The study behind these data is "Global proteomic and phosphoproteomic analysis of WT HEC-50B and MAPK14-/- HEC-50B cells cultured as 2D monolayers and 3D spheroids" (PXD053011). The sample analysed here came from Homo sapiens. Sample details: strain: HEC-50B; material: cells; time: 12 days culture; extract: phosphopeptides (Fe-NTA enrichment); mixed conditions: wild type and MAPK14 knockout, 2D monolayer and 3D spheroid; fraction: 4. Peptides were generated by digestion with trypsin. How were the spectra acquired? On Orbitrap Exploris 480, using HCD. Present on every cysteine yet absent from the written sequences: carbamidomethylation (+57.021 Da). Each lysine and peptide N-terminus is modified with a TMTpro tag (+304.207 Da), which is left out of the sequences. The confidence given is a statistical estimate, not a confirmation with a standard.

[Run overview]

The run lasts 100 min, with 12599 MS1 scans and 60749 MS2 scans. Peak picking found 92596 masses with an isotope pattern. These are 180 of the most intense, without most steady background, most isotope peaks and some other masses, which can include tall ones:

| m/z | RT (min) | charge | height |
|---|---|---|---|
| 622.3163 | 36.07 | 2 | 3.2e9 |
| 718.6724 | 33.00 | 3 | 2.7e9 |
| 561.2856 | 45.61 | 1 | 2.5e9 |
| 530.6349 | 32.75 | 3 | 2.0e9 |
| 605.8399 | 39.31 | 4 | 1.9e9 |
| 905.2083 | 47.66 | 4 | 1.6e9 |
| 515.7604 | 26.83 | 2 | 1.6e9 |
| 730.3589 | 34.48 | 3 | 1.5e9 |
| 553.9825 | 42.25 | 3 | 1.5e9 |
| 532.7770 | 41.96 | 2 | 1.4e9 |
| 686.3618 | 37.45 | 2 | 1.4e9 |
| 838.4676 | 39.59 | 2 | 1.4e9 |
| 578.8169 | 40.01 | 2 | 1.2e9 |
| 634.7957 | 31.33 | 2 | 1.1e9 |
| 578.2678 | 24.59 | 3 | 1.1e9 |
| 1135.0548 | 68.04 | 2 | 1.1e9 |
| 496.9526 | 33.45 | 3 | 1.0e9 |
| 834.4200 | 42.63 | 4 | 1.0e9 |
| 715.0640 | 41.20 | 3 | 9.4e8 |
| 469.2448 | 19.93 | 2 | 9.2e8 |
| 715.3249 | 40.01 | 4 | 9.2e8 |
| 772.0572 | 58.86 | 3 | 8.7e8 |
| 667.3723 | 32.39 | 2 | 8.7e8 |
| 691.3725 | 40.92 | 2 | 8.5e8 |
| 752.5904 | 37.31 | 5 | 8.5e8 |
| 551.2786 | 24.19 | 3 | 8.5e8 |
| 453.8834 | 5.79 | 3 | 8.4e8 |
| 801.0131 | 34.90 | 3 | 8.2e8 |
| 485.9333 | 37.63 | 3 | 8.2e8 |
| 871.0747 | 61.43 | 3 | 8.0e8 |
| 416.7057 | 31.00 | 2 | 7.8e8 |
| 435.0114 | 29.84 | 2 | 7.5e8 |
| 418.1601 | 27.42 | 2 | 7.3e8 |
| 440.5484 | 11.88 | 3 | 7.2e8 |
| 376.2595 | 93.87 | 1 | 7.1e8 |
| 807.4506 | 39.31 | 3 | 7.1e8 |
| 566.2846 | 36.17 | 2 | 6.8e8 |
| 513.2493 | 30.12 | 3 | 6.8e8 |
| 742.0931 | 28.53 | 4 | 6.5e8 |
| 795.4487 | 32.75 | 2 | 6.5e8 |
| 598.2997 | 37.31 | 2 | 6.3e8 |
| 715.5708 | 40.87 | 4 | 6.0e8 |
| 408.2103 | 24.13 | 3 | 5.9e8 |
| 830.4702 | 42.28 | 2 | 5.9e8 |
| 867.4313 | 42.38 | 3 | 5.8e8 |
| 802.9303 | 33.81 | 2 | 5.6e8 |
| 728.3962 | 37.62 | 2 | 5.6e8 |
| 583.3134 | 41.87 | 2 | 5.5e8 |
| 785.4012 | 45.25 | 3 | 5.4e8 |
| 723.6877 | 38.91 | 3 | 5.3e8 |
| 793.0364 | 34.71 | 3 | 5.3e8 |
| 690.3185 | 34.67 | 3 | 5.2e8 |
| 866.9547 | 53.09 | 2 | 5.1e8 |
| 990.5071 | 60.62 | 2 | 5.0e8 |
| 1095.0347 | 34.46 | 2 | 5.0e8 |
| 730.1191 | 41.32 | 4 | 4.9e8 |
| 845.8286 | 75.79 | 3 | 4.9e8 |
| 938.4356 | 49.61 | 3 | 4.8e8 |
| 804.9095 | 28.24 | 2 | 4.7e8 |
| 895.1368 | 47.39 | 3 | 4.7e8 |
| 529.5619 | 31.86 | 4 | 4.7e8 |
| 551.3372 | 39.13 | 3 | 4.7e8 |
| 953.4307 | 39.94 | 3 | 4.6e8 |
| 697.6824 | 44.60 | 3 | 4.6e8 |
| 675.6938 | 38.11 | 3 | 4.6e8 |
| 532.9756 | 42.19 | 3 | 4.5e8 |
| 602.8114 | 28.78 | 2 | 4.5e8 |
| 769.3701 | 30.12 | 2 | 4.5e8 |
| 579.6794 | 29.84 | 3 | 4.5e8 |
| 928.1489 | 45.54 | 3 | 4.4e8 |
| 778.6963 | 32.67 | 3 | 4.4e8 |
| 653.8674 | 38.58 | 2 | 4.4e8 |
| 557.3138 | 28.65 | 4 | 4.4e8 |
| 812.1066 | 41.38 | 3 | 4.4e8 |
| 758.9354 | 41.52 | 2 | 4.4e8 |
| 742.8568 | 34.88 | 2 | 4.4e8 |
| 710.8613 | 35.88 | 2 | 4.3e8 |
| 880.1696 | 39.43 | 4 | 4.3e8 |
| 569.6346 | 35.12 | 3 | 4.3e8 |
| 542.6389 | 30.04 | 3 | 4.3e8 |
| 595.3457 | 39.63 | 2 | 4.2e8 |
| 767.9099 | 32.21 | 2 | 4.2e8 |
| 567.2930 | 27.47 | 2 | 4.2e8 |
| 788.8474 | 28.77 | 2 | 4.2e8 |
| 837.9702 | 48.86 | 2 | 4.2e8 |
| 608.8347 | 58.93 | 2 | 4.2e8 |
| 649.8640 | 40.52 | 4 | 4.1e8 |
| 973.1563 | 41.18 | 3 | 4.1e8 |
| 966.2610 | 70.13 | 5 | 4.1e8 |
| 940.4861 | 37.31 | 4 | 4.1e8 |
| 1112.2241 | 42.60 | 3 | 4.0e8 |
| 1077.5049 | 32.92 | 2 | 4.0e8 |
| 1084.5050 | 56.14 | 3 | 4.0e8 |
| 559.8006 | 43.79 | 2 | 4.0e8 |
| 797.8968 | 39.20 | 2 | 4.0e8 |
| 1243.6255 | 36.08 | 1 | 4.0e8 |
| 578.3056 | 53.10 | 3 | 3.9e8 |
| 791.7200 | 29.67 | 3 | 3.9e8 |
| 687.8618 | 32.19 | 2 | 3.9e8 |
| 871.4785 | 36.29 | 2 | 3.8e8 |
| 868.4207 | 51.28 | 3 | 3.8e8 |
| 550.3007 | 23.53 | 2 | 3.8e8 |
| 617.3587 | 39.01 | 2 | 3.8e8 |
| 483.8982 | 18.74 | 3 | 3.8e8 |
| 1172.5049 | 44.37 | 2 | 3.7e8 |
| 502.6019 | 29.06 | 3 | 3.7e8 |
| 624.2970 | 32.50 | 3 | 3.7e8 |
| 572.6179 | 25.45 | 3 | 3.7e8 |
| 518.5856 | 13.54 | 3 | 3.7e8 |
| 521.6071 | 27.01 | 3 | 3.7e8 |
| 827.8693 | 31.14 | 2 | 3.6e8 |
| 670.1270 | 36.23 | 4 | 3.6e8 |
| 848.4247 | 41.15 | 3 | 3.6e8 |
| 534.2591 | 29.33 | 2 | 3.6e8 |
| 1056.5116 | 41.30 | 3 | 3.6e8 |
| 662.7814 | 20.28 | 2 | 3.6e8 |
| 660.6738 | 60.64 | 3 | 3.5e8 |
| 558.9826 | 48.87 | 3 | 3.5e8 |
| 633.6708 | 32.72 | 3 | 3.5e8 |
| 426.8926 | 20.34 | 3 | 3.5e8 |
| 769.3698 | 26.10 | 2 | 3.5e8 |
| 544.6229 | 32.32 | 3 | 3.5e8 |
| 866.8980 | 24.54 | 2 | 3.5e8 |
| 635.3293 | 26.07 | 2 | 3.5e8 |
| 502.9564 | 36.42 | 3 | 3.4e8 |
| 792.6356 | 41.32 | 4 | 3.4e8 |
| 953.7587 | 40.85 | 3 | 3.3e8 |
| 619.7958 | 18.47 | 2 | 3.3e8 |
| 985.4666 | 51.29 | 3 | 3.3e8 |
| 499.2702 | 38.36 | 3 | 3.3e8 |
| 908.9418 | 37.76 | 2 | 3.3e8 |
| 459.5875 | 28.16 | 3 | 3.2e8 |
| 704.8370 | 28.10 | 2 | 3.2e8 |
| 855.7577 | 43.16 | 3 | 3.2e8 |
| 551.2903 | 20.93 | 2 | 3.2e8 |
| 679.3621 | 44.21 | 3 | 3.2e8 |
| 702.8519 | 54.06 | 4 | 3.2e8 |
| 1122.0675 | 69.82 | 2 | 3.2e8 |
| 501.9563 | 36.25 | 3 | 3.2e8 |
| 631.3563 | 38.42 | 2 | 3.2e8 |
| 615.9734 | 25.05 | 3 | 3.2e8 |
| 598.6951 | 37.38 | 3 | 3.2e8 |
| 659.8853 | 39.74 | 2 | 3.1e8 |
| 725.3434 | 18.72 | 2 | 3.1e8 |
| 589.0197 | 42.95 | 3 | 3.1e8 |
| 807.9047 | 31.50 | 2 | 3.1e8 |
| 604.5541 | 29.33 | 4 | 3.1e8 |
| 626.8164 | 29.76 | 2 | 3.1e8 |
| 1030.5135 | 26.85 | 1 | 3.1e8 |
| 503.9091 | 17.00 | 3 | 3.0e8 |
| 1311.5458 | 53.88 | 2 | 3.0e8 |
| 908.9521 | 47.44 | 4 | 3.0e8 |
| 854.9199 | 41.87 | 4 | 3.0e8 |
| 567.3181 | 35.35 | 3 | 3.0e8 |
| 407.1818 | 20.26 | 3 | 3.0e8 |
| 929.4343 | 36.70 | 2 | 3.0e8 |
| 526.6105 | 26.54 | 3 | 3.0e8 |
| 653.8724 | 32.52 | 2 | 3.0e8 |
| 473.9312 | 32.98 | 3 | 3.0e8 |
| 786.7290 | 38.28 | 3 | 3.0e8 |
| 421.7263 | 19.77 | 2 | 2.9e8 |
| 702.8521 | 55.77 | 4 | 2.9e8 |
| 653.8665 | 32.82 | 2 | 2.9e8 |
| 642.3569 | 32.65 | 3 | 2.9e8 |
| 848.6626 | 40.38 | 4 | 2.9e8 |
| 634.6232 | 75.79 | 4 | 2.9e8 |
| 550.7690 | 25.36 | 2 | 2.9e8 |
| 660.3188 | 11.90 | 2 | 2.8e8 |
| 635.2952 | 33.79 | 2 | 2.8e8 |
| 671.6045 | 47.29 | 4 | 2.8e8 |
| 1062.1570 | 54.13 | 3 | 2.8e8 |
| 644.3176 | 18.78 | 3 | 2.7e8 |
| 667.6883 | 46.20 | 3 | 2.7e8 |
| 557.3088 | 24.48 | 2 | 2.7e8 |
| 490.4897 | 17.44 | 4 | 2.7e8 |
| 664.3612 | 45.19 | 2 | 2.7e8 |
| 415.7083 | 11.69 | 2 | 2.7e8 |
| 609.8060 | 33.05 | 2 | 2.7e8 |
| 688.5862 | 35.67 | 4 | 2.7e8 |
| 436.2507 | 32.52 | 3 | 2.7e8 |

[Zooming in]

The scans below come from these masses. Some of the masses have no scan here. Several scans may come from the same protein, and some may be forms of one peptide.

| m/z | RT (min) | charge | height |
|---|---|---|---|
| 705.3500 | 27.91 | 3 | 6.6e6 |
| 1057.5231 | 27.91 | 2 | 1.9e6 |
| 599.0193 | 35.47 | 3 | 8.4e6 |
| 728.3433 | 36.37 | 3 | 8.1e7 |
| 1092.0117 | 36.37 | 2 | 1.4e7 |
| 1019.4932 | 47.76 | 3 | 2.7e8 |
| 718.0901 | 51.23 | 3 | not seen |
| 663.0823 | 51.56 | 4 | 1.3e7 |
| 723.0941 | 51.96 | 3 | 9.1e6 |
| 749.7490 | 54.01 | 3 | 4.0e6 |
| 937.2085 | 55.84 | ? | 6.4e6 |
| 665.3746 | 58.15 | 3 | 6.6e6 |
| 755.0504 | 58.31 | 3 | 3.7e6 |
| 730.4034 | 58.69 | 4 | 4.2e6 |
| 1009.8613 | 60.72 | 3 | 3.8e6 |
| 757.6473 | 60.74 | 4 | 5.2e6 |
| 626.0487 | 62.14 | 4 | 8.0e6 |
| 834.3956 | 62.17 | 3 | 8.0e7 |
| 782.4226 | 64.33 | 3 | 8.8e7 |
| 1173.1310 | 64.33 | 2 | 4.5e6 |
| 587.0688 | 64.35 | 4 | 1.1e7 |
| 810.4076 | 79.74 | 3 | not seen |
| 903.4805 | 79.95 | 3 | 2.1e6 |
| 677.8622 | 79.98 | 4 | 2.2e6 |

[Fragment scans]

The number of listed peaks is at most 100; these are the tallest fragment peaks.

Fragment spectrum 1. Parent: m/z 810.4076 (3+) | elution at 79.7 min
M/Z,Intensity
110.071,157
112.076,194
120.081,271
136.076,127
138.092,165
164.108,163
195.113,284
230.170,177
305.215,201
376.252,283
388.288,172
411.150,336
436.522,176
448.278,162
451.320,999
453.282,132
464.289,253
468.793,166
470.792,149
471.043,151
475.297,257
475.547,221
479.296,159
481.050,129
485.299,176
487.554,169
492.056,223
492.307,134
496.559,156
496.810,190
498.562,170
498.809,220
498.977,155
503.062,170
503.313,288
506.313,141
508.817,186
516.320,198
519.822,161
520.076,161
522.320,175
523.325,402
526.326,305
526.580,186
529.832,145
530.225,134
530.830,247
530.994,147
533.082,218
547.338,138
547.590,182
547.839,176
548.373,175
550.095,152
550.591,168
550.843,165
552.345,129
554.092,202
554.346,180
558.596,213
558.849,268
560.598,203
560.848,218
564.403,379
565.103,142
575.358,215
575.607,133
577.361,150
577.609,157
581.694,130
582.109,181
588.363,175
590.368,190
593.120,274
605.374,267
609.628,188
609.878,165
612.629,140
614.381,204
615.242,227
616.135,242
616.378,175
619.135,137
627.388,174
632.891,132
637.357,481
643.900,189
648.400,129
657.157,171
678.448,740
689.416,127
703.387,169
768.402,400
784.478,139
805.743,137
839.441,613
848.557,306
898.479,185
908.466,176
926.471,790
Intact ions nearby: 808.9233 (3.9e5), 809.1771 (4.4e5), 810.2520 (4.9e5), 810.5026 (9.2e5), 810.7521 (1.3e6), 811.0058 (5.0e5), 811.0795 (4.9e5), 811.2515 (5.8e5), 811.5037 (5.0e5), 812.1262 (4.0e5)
Best candidate: AFNMASPES[Phospho]DFGINLK
Conf.: 0.98
Peak assignments: 451.32 -> y1, 564.40 -> y2, 678.45 -> y3, 848.56 -> y5, 376.25 -> b1, 523.33 -> b2, 637.36 -> b3, 768.40 -> b4, 839.44 -> b5, 926.47 -> b6, 703.39 -> y10-H3PO4(2+), 908.47 -> b6-H2O, 898.48 -> a6, 120.08 -> immonium F, 305.22 -> cleaved tag

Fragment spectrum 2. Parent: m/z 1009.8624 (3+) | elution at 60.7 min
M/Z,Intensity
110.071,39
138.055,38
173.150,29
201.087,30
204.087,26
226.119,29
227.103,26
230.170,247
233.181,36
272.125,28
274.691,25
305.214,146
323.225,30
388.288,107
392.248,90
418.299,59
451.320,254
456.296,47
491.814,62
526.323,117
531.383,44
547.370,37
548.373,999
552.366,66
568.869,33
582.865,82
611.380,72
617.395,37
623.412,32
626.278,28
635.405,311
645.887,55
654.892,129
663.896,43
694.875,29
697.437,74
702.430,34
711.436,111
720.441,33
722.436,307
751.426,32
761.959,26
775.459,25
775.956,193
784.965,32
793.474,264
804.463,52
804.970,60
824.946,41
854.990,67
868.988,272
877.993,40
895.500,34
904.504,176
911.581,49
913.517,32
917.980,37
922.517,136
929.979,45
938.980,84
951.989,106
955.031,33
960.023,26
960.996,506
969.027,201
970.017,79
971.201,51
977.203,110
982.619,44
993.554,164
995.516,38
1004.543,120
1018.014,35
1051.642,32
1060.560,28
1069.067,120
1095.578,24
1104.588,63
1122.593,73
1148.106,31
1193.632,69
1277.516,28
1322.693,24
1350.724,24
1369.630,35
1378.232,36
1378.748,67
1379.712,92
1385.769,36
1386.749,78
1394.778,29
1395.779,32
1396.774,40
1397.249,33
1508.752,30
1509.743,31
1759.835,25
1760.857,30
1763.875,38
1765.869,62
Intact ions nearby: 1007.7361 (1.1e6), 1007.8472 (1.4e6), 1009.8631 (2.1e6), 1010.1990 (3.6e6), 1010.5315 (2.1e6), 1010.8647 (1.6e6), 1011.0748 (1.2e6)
Best candidate: SSKAS[Phospho]LGSLEGEAEAEASSPK
Conf.: 0.99
Peak assignments: 451.32 -> y1, 548.37 -> y2, 274.69 -> y2(2+), 635.41 -> y3, 722.44 -> y4, 793.47 -> y5, 922.52 -> y6, 993.55 -> y7, 1122.59 -> y8, 1193.63 -> y9, 1322.69 -> y10, 1379.71 -> y11, 1508.75 -> y12, 1765.87 -> y15, 392.25 -> b1, 911.58 -> b3, 456.30 -> b3(2+), 982.62 -> b4, 491.81 -> b4(2+), 824.95 -> b10(2+), 917.98 -> b12(2+), 1018.01 -> b14(2+), 617.40 -> y3-H2O, 775.46 -> y5-H2O, 904.50 -> y6-H2O, 1104.59 -> y8-H2O, 1051.64 -> b5-H3PO4, 526.32 -> b5-H3PO4(2+), 582.87 -> b6-H3PO4(2+), 611.38 -> b7-H3PO4(2+), 654.89 -> b8-H3PO4(2+), 694.88 -> b8-H2O(2+), 711.44 -> b9-H3PO4(2+), 751.43 -> b9-H2O(2+), 775.96 -> b10-H3PO4(2+), 804.46 -> b11-H3PO4(2+), 868.99 -> b12-H3PO4(2+), 969.03 -> b14-H3PO4(2+), 1004.54 -> b15-H3PO4(2+), 1069.07 -> b16-H3PO4(2+), 1148.11 -> b18-H3PO4(2+), 977.20 -> precursor-H3PO4(3+), 201.09 -> int EA, 272.13 -> int AEA, 305.21 -> cleaved tag, 804.97 -> b11-H3PO4(2+) 13C

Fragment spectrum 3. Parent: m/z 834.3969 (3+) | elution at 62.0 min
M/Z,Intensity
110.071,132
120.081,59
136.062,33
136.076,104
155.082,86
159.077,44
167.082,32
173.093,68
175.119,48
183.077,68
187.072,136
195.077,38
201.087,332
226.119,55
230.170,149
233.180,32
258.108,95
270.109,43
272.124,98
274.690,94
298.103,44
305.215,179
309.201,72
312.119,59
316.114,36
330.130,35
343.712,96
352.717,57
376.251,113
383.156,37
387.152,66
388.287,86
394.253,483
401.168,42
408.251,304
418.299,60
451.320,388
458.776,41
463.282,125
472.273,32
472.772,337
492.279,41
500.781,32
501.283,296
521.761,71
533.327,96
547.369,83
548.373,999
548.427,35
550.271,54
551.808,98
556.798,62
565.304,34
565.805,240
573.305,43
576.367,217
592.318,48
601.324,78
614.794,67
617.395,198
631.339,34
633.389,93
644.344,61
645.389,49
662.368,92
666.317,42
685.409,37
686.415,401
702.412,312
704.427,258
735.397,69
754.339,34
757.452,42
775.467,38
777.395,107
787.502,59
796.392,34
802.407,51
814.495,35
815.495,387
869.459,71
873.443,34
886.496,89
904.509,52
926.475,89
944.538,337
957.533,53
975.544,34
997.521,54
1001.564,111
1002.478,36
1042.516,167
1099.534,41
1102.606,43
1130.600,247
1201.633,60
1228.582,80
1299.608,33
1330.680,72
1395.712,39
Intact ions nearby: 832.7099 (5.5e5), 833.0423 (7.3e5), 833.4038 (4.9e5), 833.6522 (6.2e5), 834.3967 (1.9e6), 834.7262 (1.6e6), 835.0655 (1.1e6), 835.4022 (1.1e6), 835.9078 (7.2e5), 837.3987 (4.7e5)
Relative to scan 2, the neutral mass is about 526.40 Da lighter. Recurring here: scan 2's y1, y2 and y2(2+).
Best candidate: ASLGS[Phospho]LEGEAEAEASS[Phospho]PK
Conf.: 0.99
Peak assignments: 451.32 -> y1, 548.37 -> y2, 274.69 -> y2(2+), 802.41 -> y4, 873.44 -> y5, 1002.48 -> y6, 376.25 -> b1, 463.28 -> b2, 576.37 -> b3, 633.39 -> b4, 1042.52 -> b7, 1099.53 -> b8, 1228.58 -> b9, 1299.61 -> b10, 617.40 -> y3-H3PO4, 309.20 -> y3-H3PO4(2+), 704.43 -> y4-H3PO4, 352.72 -> y4-H3PO4(2+), 775.47 -> y5-H3PO4, 904.51 -> y6-H3PO4, 975.54 -> y7-H3PO4, 702.41 -> b5-H3PO4, 815.50 -> b6-H3PO4, 944.54 -> b7-H3PO4, 1001.56 -> b8-H3PO4, 1130.60 -> b9-H3PO4, 1201.63 -> b10-H3PO4, 1330.68 -> b11-H3PO4, 159.08 -> int AS, 173.09 -> int EA-CO, 183.08 -> int EA-H2O, 187.07 -> int EG, 201.09 -> int EA, 258.11 -> int GEA, 272.12 -> int AEA, 298.10 -> int EGE-H2O, 312.12 -> int EAE-H2O, 316.11 -> int EGE, 330.13 -> int EAE, 387.15 -> int EGEA, 401.17 -> int EAEA, 305.22 -> cleaved tag

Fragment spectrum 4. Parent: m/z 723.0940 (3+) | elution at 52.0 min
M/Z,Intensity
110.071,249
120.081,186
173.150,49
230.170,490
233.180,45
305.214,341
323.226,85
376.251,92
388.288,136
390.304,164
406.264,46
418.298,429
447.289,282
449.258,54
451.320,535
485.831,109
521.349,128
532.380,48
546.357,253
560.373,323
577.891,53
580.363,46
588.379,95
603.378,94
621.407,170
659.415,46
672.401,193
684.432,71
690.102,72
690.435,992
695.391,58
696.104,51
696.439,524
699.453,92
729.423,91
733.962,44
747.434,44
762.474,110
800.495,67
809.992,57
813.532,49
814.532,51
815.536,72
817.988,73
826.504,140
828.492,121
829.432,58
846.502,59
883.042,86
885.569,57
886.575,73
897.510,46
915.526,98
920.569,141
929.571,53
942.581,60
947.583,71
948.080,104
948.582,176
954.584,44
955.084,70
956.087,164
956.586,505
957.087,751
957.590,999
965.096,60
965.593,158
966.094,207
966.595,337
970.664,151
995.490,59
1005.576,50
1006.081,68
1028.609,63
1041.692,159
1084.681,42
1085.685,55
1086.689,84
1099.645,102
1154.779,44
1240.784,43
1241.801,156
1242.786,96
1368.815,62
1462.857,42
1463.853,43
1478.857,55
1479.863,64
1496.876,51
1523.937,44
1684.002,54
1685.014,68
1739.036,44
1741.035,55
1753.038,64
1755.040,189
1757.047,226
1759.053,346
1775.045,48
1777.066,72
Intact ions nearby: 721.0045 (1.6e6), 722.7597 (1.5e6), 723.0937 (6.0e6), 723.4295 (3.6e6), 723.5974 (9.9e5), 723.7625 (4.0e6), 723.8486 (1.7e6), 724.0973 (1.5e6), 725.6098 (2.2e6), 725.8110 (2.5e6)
Best candidate: LQGS[Phospho]GVSLASKK
Conf.: 0.99
Peak assignments: 451.32 -> y1, 485.83 -> y3(2+), 1041.69 -> y4, 521.35 -> y4(2+), 1154.78 -> y5, 577.89 -> y5(2+), 1241.80 -> y6, 621.41 -> y6(2+), 699.45 -> y8(2+), 418.30 -> b1, 546.36 -> b2, 603.38 -> b3, 733.96 -> y9-H3PO4(2+), 1523.94 -> y10-H3PO4, 762.47 -> y10-H3PO4(2+), 826.50 -> y11-H3PO4(2+), 672.40 -> b4-H3PO4, 729.42 -> b5-H3PO4, 828.49 -> b6-H3PO4, 915.53 -> b7-H3PO4, 995.49 -> b7-H2O, 1028.61 -> b8-H3PO4, 1099.65 -> b9-H3PO4, 809.99 -> b11-H3PO4(2+), 390.30 -> a1, 690.44 -> precursor-H3PO4(3+), 305.21 -> cleaved tag

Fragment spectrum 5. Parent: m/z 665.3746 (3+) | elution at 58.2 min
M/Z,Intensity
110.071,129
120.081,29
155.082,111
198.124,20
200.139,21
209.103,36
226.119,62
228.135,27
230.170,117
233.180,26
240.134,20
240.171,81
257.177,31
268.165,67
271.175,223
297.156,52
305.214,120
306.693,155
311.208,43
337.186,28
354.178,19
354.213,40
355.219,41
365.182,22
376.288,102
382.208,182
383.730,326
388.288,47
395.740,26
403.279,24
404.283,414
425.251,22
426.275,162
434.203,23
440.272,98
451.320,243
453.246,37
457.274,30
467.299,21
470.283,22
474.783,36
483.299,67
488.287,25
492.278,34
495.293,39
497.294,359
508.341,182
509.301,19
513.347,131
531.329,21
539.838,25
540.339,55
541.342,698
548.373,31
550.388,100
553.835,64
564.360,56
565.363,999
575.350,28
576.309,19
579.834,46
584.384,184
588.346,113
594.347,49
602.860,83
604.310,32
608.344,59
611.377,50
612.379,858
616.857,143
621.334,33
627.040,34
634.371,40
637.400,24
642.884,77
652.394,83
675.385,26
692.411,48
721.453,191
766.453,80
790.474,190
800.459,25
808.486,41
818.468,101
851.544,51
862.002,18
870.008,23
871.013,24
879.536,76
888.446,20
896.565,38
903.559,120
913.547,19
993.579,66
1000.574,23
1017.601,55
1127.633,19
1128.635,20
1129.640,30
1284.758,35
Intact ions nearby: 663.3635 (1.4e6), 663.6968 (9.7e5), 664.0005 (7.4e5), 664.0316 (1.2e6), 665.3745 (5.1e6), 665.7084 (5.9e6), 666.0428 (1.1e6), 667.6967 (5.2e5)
Best candidate: VHAPGLNLS[Phospho]GVGGK
Conf.: 0.99
Peak assignments: 451.32 -> y1, 508.34 -> y2, 565.36 -> y3, 721.45 -> y5, 888.45 -> y6, 404.28 -> b1, 541.34 -> b2, 271.18 -> b2(2+), 612.38 -> b3, 306.69 -> b3(2+), 355.22 -> b4(2+), 766.45 -> b5, 383.73 -> b5(2+), 879.54 -> b6, 440.27 -> b6(2+), 993.58 -> b7, 497.29 -> b7(2+), 553.84 -> b8(2+), 790.47 -> y6-H3PO4, 395.74 -> y6-H3PO4(2+), 903.56 -> y7-H3PO4, 1017.60 -> y8-H3PO4, 509.30 -> y8-H3PO4(2+), 1284.76 -> y11-H3PO4, 642.88 -> y11-H3PO4(2+), 488.29 -> b7-H2O(2+), 588.35 -> b9-H3PO4(2+), 616.86 -> b10-H3PO4(2+), 376.29 -> a1, 513.35 -> a2, 584.38 -> a3, 851.54 -> a6, 155.08 -> int PG, 200.14 -> int LN-CO, 209.10 -> int HA, 226.12 -> int APG, 228.14 -> int LN, 268.17 -> int PGL, 382.21 -> int PGLN, 495.29 -> int PGLNL, 110.07 -> immonium H, 305.21 -> cleaved tag

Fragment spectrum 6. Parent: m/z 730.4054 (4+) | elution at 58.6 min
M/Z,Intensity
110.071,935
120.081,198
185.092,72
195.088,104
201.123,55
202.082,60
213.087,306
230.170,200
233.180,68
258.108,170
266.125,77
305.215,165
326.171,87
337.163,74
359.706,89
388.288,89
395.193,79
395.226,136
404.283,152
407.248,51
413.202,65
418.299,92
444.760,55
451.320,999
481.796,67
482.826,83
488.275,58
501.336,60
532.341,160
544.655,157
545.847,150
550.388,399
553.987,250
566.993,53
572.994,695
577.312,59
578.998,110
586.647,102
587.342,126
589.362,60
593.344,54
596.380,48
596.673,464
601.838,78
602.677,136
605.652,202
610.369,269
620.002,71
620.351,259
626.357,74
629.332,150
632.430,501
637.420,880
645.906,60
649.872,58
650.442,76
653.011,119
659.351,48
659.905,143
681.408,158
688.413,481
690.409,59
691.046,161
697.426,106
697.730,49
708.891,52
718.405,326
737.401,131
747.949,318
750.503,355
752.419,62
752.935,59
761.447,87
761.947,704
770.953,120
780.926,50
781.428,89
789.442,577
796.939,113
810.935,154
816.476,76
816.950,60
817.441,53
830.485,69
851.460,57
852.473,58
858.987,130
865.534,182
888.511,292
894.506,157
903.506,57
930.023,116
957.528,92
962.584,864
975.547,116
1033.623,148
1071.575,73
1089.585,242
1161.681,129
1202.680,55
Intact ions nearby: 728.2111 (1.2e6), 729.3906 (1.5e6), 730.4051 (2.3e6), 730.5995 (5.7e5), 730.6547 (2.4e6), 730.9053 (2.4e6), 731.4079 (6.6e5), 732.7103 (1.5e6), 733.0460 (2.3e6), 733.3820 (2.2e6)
Best candidate: GGLKGS[Phospho]EVGFHGAAPDISVK
Conf.: 0.99
Peak assignments: 451.32 -> y1, 550.39 -> y2, 637.42 -> y3, 750.50 -> y4, 865.53 -> y5, 962.58 -> y6, 481.80 -> y6(2+), 1033.62 -> y7, 1161.68 -> y9, 649.87 -> y10(2+), 532.34 -> b3, 482.83 -> b4(2+), 659.35 -> b7(2+), 708.89 -> b8(2+), 737.40 -> b9(2+), 810.94 -> b10(2+), 586.65 -> b11(3+), 605.65 -> b12(3+), 629.33 -> b13(3+), 653.01 -> b14(3+), 545.85 -> b6-H3PO4(2+), 610.37 -> b7-H3PO4(2+), 659.91 -> b8-H3PO4(2+), 688.41 -> b9-H3PO4(2+), 761.95 -> b10-H3PO4(2+), 830.49 -> b11-H3PO4(2+), 858.99 -> b12-H3PO4(2+), 894.51 -> b13-H3PO4(2+), 930.02 -> b14-H3PO4(2+), 185.09 -> int PD-CO, 195.09 -> int HG, 201.12 -> int IS, 213.09 -> int PD, 266.13 -> int HGA, 326.17 -> int PDI, 337.16 -> int HGAA, 413.20 -> int PDIS, 110.07 -> immonium H, 120.08 -> immonium F, 305.22 -> cleaved tag

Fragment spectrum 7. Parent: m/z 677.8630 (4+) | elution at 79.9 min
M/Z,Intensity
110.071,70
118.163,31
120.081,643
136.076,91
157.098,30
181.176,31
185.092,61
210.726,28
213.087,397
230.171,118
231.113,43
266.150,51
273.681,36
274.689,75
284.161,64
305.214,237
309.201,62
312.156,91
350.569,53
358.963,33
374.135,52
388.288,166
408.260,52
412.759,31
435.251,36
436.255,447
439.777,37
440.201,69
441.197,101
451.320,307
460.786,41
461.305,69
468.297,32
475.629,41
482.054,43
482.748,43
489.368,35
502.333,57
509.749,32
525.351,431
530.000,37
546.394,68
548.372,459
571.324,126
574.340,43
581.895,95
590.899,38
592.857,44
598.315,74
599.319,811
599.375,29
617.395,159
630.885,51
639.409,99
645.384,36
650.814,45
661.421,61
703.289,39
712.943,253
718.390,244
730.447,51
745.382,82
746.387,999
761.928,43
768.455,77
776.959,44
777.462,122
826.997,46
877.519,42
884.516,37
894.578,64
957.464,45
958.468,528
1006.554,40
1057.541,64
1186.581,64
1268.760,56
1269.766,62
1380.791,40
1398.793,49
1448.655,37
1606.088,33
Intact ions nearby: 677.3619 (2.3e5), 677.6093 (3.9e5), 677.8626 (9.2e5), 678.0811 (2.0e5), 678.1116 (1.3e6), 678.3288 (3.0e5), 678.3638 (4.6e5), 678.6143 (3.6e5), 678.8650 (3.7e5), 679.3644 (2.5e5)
Best candidate: MYFPDVEFDIKS[Phospho]PK
Conf.: 0.99
Peak assignments: 451.32 -> y1, 548.37 -> y2, 274.69 -> y2(2+), 574.34 -> y4(2+), 630.89 -> y5(2+), 761.93 -> y7(2+), 436.26 -> b1, 599.32 -> b2, 746.39 -> b3, 958.47 -> b5, 1057.54 -> b6, 1186.58 -> b7, 617.40 -> y3-H3PO4, 309.20 -> y3-H3PO4(2+), 525.35 -> y4-H3PO4(2+), 581.90 -> y5-H3PO4(2+), 639.41 -> y6-H3PO4(2+), 712.94 -> y7-H3PO4(2+), 777.46 -> y8-H3PO4(2+), 827.00 -> y9-H3PO4(2+), 884.52 -> y10-H3PO4(2+), 408.26 -> a1, 571.32 -> a2, 718.39 -> a3, 185.09 -> int PD-CO, 213.09 -> int PD, 312.16 -> int PDV, 441.20 -> int PDVE, 546.39 -> int IK, 661.42 -> int DIK, 703.29 -> int PDVEFD, 120.08 -> immonium F, 136.08 -> immonium Y, 305.21 -> cleaved tag

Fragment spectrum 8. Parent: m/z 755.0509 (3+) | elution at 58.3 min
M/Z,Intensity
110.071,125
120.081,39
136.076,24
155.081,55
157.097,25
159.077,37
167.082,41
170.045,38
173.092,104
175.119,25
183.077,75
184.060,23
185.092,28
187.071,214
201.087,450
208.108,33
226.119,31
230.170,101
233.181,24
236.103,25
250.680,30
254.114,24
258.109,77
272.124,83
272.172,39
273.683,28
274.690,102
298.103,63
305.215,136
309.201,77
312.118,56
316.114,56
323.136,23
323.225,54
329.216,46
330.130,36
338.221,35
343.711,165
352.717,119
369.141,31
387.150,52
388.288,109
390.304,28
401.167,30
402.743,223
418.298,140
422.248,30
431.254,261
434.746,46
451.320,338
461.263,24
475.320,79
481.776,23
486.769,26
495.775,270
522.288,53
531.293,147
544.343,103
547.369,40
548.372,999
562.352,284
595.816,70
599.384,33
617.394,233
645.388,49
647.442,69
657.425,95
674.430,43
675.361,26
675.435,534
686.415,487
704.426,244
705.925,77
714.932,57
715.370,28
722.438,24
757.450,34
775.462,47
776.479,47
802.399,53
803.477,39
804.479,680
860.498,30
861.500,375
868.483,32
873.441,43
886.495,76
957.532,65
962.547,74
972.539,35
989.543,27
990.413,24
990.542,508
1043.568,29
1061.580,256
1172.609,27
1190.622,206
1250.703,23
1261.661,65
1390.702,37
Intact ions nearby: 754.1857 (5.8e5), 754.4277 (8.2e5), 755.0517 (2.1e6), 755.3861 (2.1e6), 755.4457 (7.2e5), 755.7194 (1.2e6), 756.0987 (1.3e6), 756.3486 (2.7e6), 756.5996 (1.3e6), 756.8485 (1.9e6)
Compared with scan 3, the neutral mass is about 238.04 Da lighter. Shared peaks include that scan's y1, y2, y2(2+), y4 and y5. Moved by the same mass: scan 3's b7 to 804.48 (b5 here), b8 to 861.50 (b6 here), b9 to 990.54 (b7 here), b10 to 1061.58 (b8 here).
Best candidate: LGSLEGEAEAEASS[Phospho]PK
Conf.: 0.99
Peak assignments: 451.32 -> y1, 548.37 -> y2, 274.69 -> y2(2+), 715.37 -> y3, 802.40 -> y4, 873.44 -> y5, 418.30 -> b1, 475.32 -> b2, 562.35 -> b3, 675.44 -> b4, 804.48 -> b5, 861.50 -> b6, 990.54 -> b7, 1061.58 -> b8, 1190.62 -> b9, 1261.66 -> b10, 1390.70 -> b11, 617.39 -> y3-H3PO4, 309.20 -> y3-H3PO4(2+), 704.43 -> y4-H3PO4, 352.72 -> y4-H3PO4(2+), 775.46 -> y5-H3PO4, 544.34 -> b3-H2O, 657.43 -> b4-H2O, 972.54 -> b7-H2O, 1043.57 -> b8-H2O, 1172.61 -> b9-H2O, 390.30 -> a1, 647.44 -> a4, 776.48 -> a5, 962.55 -> a7, 159.08 -> int AS, 173.09 -> int EA-CO, 183.08 -> int EA-H2O, 187.07 -> int EG, 201.09 -> int EA, 254.11 -> int AEA-H2O, 258.11 -> int GEA, 272.12 -> int AEA, 298.10 -> int EGE-H2O, 312.12 -> int EAE-H2O, 316.11 -> int EGE, 330.13 -> int EAE, 387.15 -> int EGEA, 401.17 -> int EAEA, 305.22 -> cleaved tag

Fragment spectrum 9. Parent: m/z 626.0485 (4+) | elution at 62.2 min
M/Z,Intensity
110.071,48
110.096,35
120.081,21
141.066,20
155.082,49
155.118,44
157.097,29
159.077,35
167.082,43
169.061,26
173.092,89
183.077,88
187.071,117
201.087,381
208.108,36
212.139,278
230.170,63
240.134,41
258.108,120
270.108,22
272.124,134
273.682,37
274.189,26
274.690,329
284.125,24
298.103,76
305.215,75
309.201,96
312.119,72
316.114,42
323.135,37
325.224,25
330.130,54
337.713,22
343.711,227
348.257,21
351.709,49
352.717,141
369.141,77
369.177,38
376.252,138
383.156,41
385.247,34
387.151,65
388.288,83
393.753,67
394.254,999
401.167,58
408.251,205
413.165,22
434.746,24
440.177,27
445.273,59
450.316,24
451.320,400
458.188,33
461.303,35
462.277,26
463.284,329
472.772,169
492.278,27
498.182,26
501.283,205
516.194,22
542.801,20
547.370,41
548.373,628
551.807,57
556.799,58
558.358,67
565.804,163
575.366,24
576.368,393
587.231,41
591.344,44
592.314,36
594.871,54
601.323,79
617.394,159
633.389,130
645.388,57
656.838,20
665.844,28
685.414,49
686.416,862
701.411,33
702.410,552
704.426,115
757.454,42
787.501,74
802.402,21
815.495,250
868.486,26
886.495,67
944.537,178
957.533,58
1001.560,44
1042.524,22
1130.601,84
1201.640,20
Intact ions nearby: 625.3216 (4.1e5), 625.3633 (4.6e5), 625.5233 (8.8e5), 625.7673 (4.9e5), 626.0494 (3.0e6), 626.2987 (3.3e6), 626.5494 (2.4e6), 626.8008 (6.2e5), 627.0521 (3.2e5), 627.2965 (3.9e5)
The same neutral mass as scan 3, at another charge and at about the same time. Recurring here: that scan's b1, b2, b3, b4, y1, y2, y2(2+) and y4.
Best candidate: ASLGS[Phospho]LEGEAEAEASS[Phospho]PK
Conf.: 0.99
Peak assignments: 451.32 -> y1, 548.37 -> y2, 274.69 -> y2(2+), 802.40 -> y4, 376.25 -> b1, 463.28 -> b2, 576.37 -> b3, 633.39 -> b4, 617.39 -> y3-H3PO4, 309.20 -> y3-H3PO4(2+), 704.43 -> y4-H3PO4, 352.72 -> y4-H3PO4(2+), 445.27 -> b2-H2O, 558.36 -> b3-H2O, 702.41 -> b5-H3PO4, 815.50 -> b6-H3PO4, 944.54 -> b7-H3PO4, 1001.56 -> b8-H3PO4, 1130.60 -> b9-H3PO4, 1201.64 -> b10-H3PO4, 348.26 -> a1, 258.11 -> int GEA, 272.12 -> int AEA, 298.10 -> int EGE-H2O, 312.12 -> int EAE-H2O, 316.11 -> int EGE, 330.13 -> int EAE, 387.15 -> int EGEA, 401.17 -> int EAEA, 305.22 -> cleaved tag

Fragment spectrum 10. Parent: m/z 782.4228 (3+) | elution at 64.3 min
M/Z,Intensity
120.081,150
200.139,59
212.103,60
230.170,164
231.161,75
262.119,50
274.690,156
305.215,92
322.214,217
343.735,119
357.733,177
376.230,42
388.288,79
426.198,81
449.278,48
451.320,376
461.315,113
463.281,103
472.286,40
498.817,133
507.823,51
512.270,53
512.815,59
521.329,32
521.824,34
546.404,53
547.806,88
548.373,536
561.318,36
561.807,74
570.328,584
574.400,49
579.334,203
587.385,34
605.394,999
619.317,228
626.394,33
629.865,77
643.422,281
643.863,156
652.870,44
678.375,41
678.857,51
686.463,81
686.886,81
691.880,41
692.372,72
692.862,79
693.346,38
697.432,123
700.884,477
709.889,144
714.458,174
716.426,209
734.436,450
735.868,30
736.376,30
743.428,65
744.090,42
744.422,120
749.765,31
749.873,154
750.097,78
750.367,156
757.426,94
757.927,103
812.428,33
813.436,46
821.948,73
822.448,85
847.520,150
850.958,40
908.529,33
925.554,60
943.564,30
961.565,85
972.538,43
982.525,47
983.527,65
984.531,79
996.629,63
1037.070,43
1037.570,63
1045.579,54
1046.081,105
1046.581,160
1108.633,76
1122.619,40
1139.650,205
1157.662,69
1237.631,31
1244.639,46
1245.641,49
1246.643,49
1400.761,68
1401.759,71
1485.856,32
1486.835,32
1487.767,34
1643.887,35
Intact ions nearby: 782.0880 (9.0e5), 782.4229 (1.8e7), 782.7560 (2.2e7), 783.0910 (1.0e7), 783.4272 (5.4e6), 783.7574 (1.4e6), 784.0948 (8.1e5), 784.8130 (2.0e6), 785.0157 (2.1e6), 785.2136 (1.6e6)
Best candidate: RIS[Phospho]APNVDFNLEGPK
Conf.: 0.99
Peak assignments: 451.32 -> y1, 548.37 -> y2, 274.69 -> y2(2+), 605.39 -> y3, 734.44 -> y4, 847.52 -> y5, 961.57 -> y6, 1108.63 -> y7, 461.32 -> b1, 231.16 -> b1(2+), 574.40 -> b2, 812.43 -> b4, 512.27 -> b6(2+), 561.81 -> b7(2+), 1237.63 -> b8, 619.32 -> b8(2+), 749.87 -> b10(2+), 587.39 -> y3-H2O, 716.43 -> y4-H2O, 709.89 -> y10-H2O(2+), 643.42 -> b3-H3PO4, 322.21 -> b3-H3PO4(2+), 714.46 -> b4-H3PO4, 357.73 -> b4-H3PO4(2+), 925.55 -> b6-H3PO4, 463.28 -> b6-H3PO4(2+), 512.82 -> b7-H3PO4(2+), 1139.65 -> b8-H3PO4, 570.33 -> b8-H3PO4(2+), 643.86 -> b9-H3PO4(2+), 1400.76 -> b10-H3PO4, 700.88 -> b10-H3PO4(2+), 757.43 -> b11-H3PO4(2+), 821.95 -> b12-H3PO4(2+), 546.40 -> a2, 749.77 -> precursor-H3PO4(3+), 212.10 -> int PN, 262.12 -> int FN, 426.20 -> int PNVD, 120.08 -> immonium F, 305.22 -> cleaved tag, 750.10 -> precursor-H3PO4(3+) 13C, 750.37 -> b10(2+) 13C, 757.93 -> b11-H3PO4(2+) 13C, 822.45 -> b12-H3PO4(2+) 13C, 1401.76 -> b10-H3PO4 13C

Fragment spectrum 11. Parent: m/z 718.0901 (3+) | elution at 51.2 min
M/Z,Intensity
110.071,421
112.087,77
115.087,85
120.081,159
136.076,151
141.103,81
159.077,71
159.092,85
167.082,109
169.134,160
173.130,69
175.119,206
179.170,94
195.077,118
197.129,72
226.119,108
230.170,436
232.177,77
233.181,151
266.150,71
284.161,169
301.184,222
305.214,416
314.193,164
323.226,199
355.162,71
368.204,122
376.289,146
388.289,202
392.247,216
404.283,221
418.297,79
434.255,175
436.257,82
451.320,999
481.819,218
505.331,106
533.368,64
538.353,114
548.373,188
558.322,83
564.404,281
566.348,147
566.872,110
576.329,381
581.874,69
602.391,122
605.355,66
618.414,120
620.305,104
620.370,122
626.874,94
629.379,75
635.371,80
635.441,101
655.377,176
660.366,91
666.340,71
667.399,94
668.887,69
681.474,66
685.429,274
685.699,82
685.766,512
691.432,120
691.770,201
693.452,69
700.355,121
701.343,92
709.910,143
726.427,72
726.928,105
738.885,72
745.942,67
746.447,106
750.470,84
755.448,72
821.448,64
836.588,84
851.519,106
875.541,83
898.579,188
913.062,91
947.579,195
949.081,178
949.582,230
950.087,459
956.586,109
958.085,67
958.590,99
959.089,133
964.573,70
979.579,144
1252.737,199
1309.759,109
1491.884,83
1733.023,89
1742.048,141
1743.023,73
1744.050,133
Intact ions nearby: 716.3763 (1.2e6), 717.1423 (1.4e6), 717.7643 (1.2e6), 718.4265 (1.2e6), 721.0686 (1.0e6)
Best candidate: VKGS[Phospho]LGATGEIK
Conf.: 0.99
Peak assignments: 451.32 -> y1, 564.40 -> y2, 693.45 -> y3, 750.47 -> y4, 851.52 -> y5, 979.58 -> y7, 404.28 -> b1, 836.59 -> b2, 481.82 -> b4-H3PO4(2+), 566.87 -> b6-H3PO4(2+), 602.39 -> b7-H3PO4(2+), 745.94 -> b10-H3PO4(2+), 376.29 -> a1, 685.43 -> precursor-H3PO4(3+), 305.21 -> cleaved tag, 685.77 -> precursor-H3PO4(3+) 13C, 746.45 -> b10-H3PO4(2+) 13C

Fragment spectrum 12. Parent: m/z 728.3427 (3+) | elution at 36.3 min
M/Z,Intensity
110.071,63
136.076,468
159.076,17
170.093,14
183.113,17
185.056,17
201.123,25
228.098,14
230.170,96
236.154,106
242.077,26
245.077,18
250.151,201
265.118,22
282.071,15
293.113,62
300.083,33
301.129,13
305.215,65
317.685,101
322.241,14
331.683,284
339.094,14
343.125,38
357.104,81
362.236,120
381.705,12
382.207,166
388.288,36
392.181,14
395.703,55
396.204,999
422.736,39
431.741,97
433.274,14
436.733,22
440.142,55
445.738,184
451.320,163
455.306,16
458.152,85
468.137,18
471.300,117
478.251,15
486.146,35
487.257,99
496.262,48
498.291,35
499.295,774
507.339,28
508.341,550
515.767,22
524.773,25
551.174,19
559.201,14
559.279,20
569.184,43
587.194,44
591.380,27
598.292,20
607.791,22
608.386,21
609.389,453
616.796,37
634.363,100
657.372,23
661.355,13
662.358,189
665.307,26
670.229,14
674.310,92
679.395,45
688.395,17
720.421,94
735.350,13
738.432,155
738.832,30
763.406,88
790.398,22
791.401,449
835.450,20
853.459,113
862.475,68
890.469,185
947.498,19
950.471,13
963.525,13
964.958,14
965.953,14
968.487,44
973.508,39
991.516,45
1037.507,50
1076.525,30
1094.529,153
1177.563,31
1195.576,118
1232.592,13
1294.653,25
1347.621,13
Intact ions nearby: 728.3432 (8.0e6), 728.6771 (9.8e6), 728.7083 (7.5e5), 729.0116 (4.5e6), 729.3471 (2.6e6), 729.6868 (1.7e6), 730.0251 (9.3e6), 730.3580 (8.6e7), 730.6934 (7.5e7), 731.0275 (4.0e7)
Best candidate: GHYEVTGS[Phospho]DDETGK
Conf.: 0.99
Peak assignments: 451.32 -> y1, 508.34 -> y2, 609.39 -> y3, 738.43 -> y4, 853.46 -> y5, 968.49 -> y6, 362.24 -> b1, 499.30 -> b2, 250.15 -> b2(2+), 662.36 -> b3, 331.68 -> b3(2+), 791.40 -> b4, 396.20 -> b4(2+), 890.47 -> b5, 445.74 -> b5(2+), 991.52 -> b6, 496.26 -> b6(2+), 524.77 -> b7(2+), 591.38 -> y3-H2O, 720.42 -> y4-H2O, 835.45 -> y5-H2O, 950.47 -> y6-H2O, 1037.51 -> y7-H3PO4, 1094.53 -> y8-H3PO4, 1195.58 -> y9-H3PO4, 598.29 -> y9-H3PO4(2+), 1294.65 -> y10-H3PO4, 436.73 -> b5-H2O(2+), 973.51 -> b6-H2O, 487.26 -> b6-H2O(2+), 515.77 -> b7-H2O(2+), 559.28 -> b8-H3PO4(2+), 1232.59 -> b9-H3PO4, 616.80 -> b9-H3PO4(2+), 1347.62 -> b10-H3PO4, 674.31 -> b10-H3PO4(2+), 738.83 -> b11-H3PO4(2+), 471.30 -> a2, 634.36 -> a3, 763.41 -> a4, 862.48 -> a5, 963.53 -> a6, 159.08 -> int TG, 183.11 -> int VT-H2O, 201.12 -> int VT, 245.08 -> int DE, 265.12 -> int YE-CO, 293.11 -> int YE, 301.13 -> int HY, 392.18 -> int YEV, 110.07 -> immonium H, 136.08 -> immonium Y, 305.22 -> cleaved tag

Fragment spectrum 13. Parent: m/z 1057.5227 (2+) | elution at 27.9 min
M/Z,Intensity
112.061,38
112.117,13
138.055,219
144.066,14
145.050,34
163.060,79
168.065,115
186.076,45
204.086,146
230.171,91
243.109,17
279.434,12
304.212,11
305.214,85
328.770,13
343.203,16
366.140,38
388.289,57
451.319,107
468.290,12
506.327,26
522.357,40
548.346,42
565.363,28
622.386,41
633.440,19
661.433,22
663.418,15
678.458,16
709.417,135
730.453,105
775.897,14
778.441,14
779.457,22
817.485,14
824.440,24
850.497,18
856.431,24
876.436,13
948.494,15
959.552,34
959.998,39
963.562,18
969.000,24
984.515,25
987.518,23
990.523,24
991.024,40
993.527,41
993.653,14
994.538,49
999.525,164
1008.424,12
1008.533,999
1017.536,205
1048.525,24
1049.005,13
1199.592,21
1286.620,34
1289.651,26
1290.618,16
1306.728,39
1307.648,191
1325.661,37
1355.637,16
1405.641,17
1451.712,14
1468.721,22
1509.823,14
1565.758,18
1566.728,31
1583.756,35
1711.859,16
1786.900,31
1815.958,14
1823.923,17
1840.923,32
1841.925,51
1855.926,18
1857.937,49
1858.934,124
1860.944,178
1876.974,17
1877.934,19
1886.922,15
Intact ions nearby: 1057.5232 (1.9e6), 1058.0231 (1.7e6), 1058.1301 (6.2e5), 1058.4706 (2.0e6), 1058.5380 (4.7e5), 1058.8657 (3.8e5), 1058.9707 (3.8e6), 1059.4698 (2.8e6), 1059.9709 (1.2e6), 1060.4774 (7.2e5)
Best candidate: SRLS[Phospho]SSSSNDSGNK
Conf.: 0.95
Peak assignments: 451.32 -> y1, 565.36 -> y2, 622.39 -> y3, 709.42 -> y4, 824.44 -> y5, 1199.59 -> y9, 1286.62 -> y10, 1566.73 -> y12, 548.35 -> b2, 661.43 -> b3, 1290.62 -> b9, 1405.64 -> b10, 1355.64 -> y11-H3PO4, 1468.72 -> y12-H3PO4, 730.45 -> b4-H3PO4, 817.49 -> b5-H3PO4, 1307.65 -> b10-H3PO4, 1451.71 -> b12-H3PO4, 1565.76 -> b13-H3PO4, 633.44 -> a3, 1008.53 -> precursor-H3PO4(2+), 1048.53 -> precursor-H2O(2+), 1049.01 -> precursor-NH3(2+), 305.21 -> cleaved tag

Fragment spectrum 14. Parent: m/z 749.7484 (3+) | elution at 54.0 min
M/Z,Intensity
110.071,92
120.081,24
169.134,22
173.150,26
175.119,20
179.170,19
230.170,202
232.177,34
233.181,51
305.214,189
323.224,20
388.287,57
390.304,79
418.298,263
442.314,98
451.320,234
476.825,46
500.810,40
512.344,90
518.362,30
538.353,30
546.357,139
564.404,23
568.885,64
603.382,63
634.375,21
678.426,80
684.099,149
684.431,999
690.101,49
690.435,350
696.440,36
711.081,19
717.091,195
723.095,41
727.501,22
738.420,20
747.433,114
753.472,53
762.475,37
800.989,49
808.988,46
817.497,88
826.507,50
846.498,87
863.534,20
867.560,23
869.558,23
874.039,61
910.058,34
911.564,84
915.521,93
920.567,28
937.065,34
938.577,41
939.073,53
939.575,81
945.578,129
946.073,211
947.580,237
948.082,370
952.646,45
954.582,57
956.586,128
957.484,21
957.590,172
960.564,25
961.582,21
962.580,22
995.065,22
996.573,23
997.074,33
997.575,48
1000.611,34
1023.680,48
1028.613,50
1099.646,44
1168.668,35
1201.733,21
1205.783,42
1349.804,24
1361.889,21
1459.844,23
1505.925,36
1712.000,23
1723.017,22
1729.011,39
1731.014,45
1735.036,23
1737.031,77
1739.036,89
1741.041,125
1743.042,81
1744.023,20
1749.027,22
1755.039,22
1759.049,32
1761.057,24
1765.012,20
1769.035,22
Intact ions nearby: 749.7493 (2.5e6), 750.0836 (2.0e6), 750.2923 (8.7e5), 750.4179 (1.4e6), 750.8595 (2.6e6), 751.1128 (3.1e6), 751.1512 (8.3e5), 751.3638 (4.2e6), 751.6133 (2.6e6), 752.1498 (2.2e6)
Relative to scan 4, the neutral mass is about 79.96 Da heavier. Shared peaks include that scan's b1, b2, b3 and y1.
Best candidate: LQGSGVS[Phospho]LAS[Phospho]KK
Conf.: 0.99
Peak assignments: 451.32 -> y1, 442.31 -> y2(2+), 418.30 -> b1, 546.36 -> b2, 603.38 -> b3, 747.43 -> b5, 846.50 -> b6, 952.65 -> y3-H3PO4, 476.83 -> y3-H3PO4(2+), 1023.68 -> y4-H3PO4, 512.34 -> y4-H3PO4(2+), 568.89 -> y5-H3PO4(2+), 1459.84 -> y8-H3PO4, 915.52 -> b7-H3PO4, 1028.61 -> b8-H3PO4, 1099.65 -> b9-H3PO4, 390.30 -> a1, 518.36 -> a2, 717.09 -> precursor-H3PO4(3+), 305.21 -> cleaved tag

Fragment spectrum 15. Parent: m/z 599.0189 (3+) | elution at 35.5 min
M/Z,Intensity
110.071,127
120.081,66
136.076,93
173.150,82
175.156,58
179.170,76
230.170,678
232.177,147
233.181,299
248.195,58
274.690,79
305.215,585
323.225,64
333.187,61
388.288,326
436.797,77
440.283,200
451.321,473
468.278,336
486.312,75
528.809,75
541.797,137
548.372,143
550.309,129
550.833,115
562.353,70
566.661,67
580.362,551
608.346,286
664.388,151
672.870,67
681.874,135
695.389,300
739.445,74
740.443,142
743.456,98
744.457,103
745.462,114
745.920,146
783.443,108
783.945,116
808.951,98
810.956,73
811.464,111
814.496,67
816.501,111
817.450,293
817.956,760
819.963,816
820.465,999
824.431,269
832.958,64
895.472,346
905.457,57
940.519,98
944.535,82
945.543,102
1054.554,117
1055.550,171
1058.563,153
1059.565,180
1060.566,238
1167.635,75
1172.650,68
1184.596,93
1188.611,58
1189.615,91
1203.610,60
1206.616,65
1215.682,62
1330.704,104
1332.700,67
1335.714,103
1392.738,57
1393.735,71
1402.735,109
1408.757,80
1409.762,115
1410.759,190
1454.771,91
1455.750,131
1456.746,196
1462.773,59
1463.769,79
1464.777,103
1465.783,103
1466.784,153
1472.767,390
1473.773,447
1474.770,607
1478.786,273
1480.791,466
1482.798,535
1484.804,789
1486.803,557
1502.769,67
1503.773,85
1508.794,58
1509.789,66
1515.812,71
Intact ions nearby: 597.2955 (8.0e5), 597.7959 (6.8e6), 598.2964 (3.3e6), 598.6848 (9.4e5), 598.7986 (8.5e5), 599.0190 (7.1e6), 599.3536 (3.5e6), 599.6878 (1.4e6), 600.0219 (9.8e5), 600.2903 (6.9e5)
Best candidate: YKAEDEK
Conf.: 0.99
Peak assignments: 451.32 -> y1, 580.36 -> y2, 695.39 -> y3, 824.43 -> y4, 895.47 -> y5, 664.39 -> y6(2+), 468.28 -> b1, 486.31 -> b3(2+), 550.83 -> b4(2+), 1215.68 -> b5, 608.35 -> b5(2+), 672.87 -> b6(2+), 562.35 -> y2-H2O, 440.28 -> a1, 136.08 -> immonium Y, 305.22 -> cleaved tag

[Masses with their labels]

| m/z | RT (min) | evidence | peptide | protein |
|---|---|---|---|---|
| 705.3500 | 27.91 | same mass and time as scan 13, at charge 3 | SRLS[Phospho]SSSSNDSGNK | AHNAK |
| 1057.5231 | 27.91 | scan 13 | SRLS[Phospho]SSSSNDSGNK | AHNAK |
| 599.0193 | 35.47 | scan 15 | YKAEDEK | HSPA8 |
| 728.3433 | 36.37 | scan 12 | GHYEVTGS[Phospho]DDETGK | AHNAK |
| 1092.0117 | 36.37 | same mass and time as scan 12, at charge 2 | GHYEVTGS[Phospho]DDETGK | AHNAK |
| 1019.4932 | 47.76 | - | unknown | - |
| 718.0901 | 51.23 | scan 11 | VKGS[Phospho]LGATGEIK | AHNAK |
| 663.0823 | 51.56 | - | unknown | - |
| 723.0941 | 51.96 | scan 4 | LQGS[Phospho]GVSLASKK | AHNAK |
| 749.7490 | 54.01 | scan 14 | LQGSGVS[Phospho]LAS[Phospho]KK | AHNAK |
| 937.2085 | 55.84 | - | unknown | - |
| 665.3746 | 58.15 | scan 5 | VHAPGLNLS[Phospho]GVGGK | AHNAK |
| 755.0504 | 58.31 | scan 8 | LGSLEGEAEAEASS[Phospho]PK | AHNAK |
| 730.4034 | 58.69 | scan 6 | GGLKGS[Phospho]EVGFHGAAPDISVK | AHNAK |
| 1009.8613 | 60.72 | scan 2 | SSKAS[Phospho]LGSLEGEAEAEASSPK | AHNAK |
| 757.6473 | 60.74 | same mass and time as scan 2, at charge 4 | SSKAS[Phospho]LGSLEGEAEAEASSPK | AHNAK |
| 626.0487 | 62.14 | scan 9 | ASLGS[Phospho]LEGEAEAEASS[Phospho]PK | AHNAK |
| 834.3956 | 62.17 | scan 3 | ASLGS[Phospho]LEGEAEAEASS[Phospho]PK | AHNAK |
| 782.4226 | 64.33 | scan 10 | RIS[Phospho]APNVDFNLEGPK | AHNAK |
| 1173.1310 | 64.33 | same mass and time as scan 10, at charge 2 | RIS[Phospho]APNVDFNLEGPK | AHNAK |
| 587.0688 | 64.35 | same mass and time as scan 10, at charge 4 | RIS[Phospho]APNVDFNLEGPK | AHNAK |
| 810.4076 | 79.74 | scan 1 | AFNMASPES[Phospho]DFGINLK | AHNAK |
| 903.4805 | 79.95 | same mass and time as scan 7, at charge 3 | MYFPDVEFDIKS[Phospho]PK | AHNAK |
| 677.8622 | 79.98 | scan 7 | MYFPDVEFDIKS[Phospho]PK | AHNAK |

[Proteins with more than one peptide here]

- Scans 1, 2, 3, 4, 5, 6, 7, 8, 9, 10, 11, 12, 13 and 14: 12 peptides of Neuroblast differentiation-associated protein AHNAK (AHNAK, Q09666). These scans cover residues 5088-5101, 5324-5337, 5446-5472, 5525-5544, 5547-5562, 5745-5765 and 5834-5873 of its 5890 residues.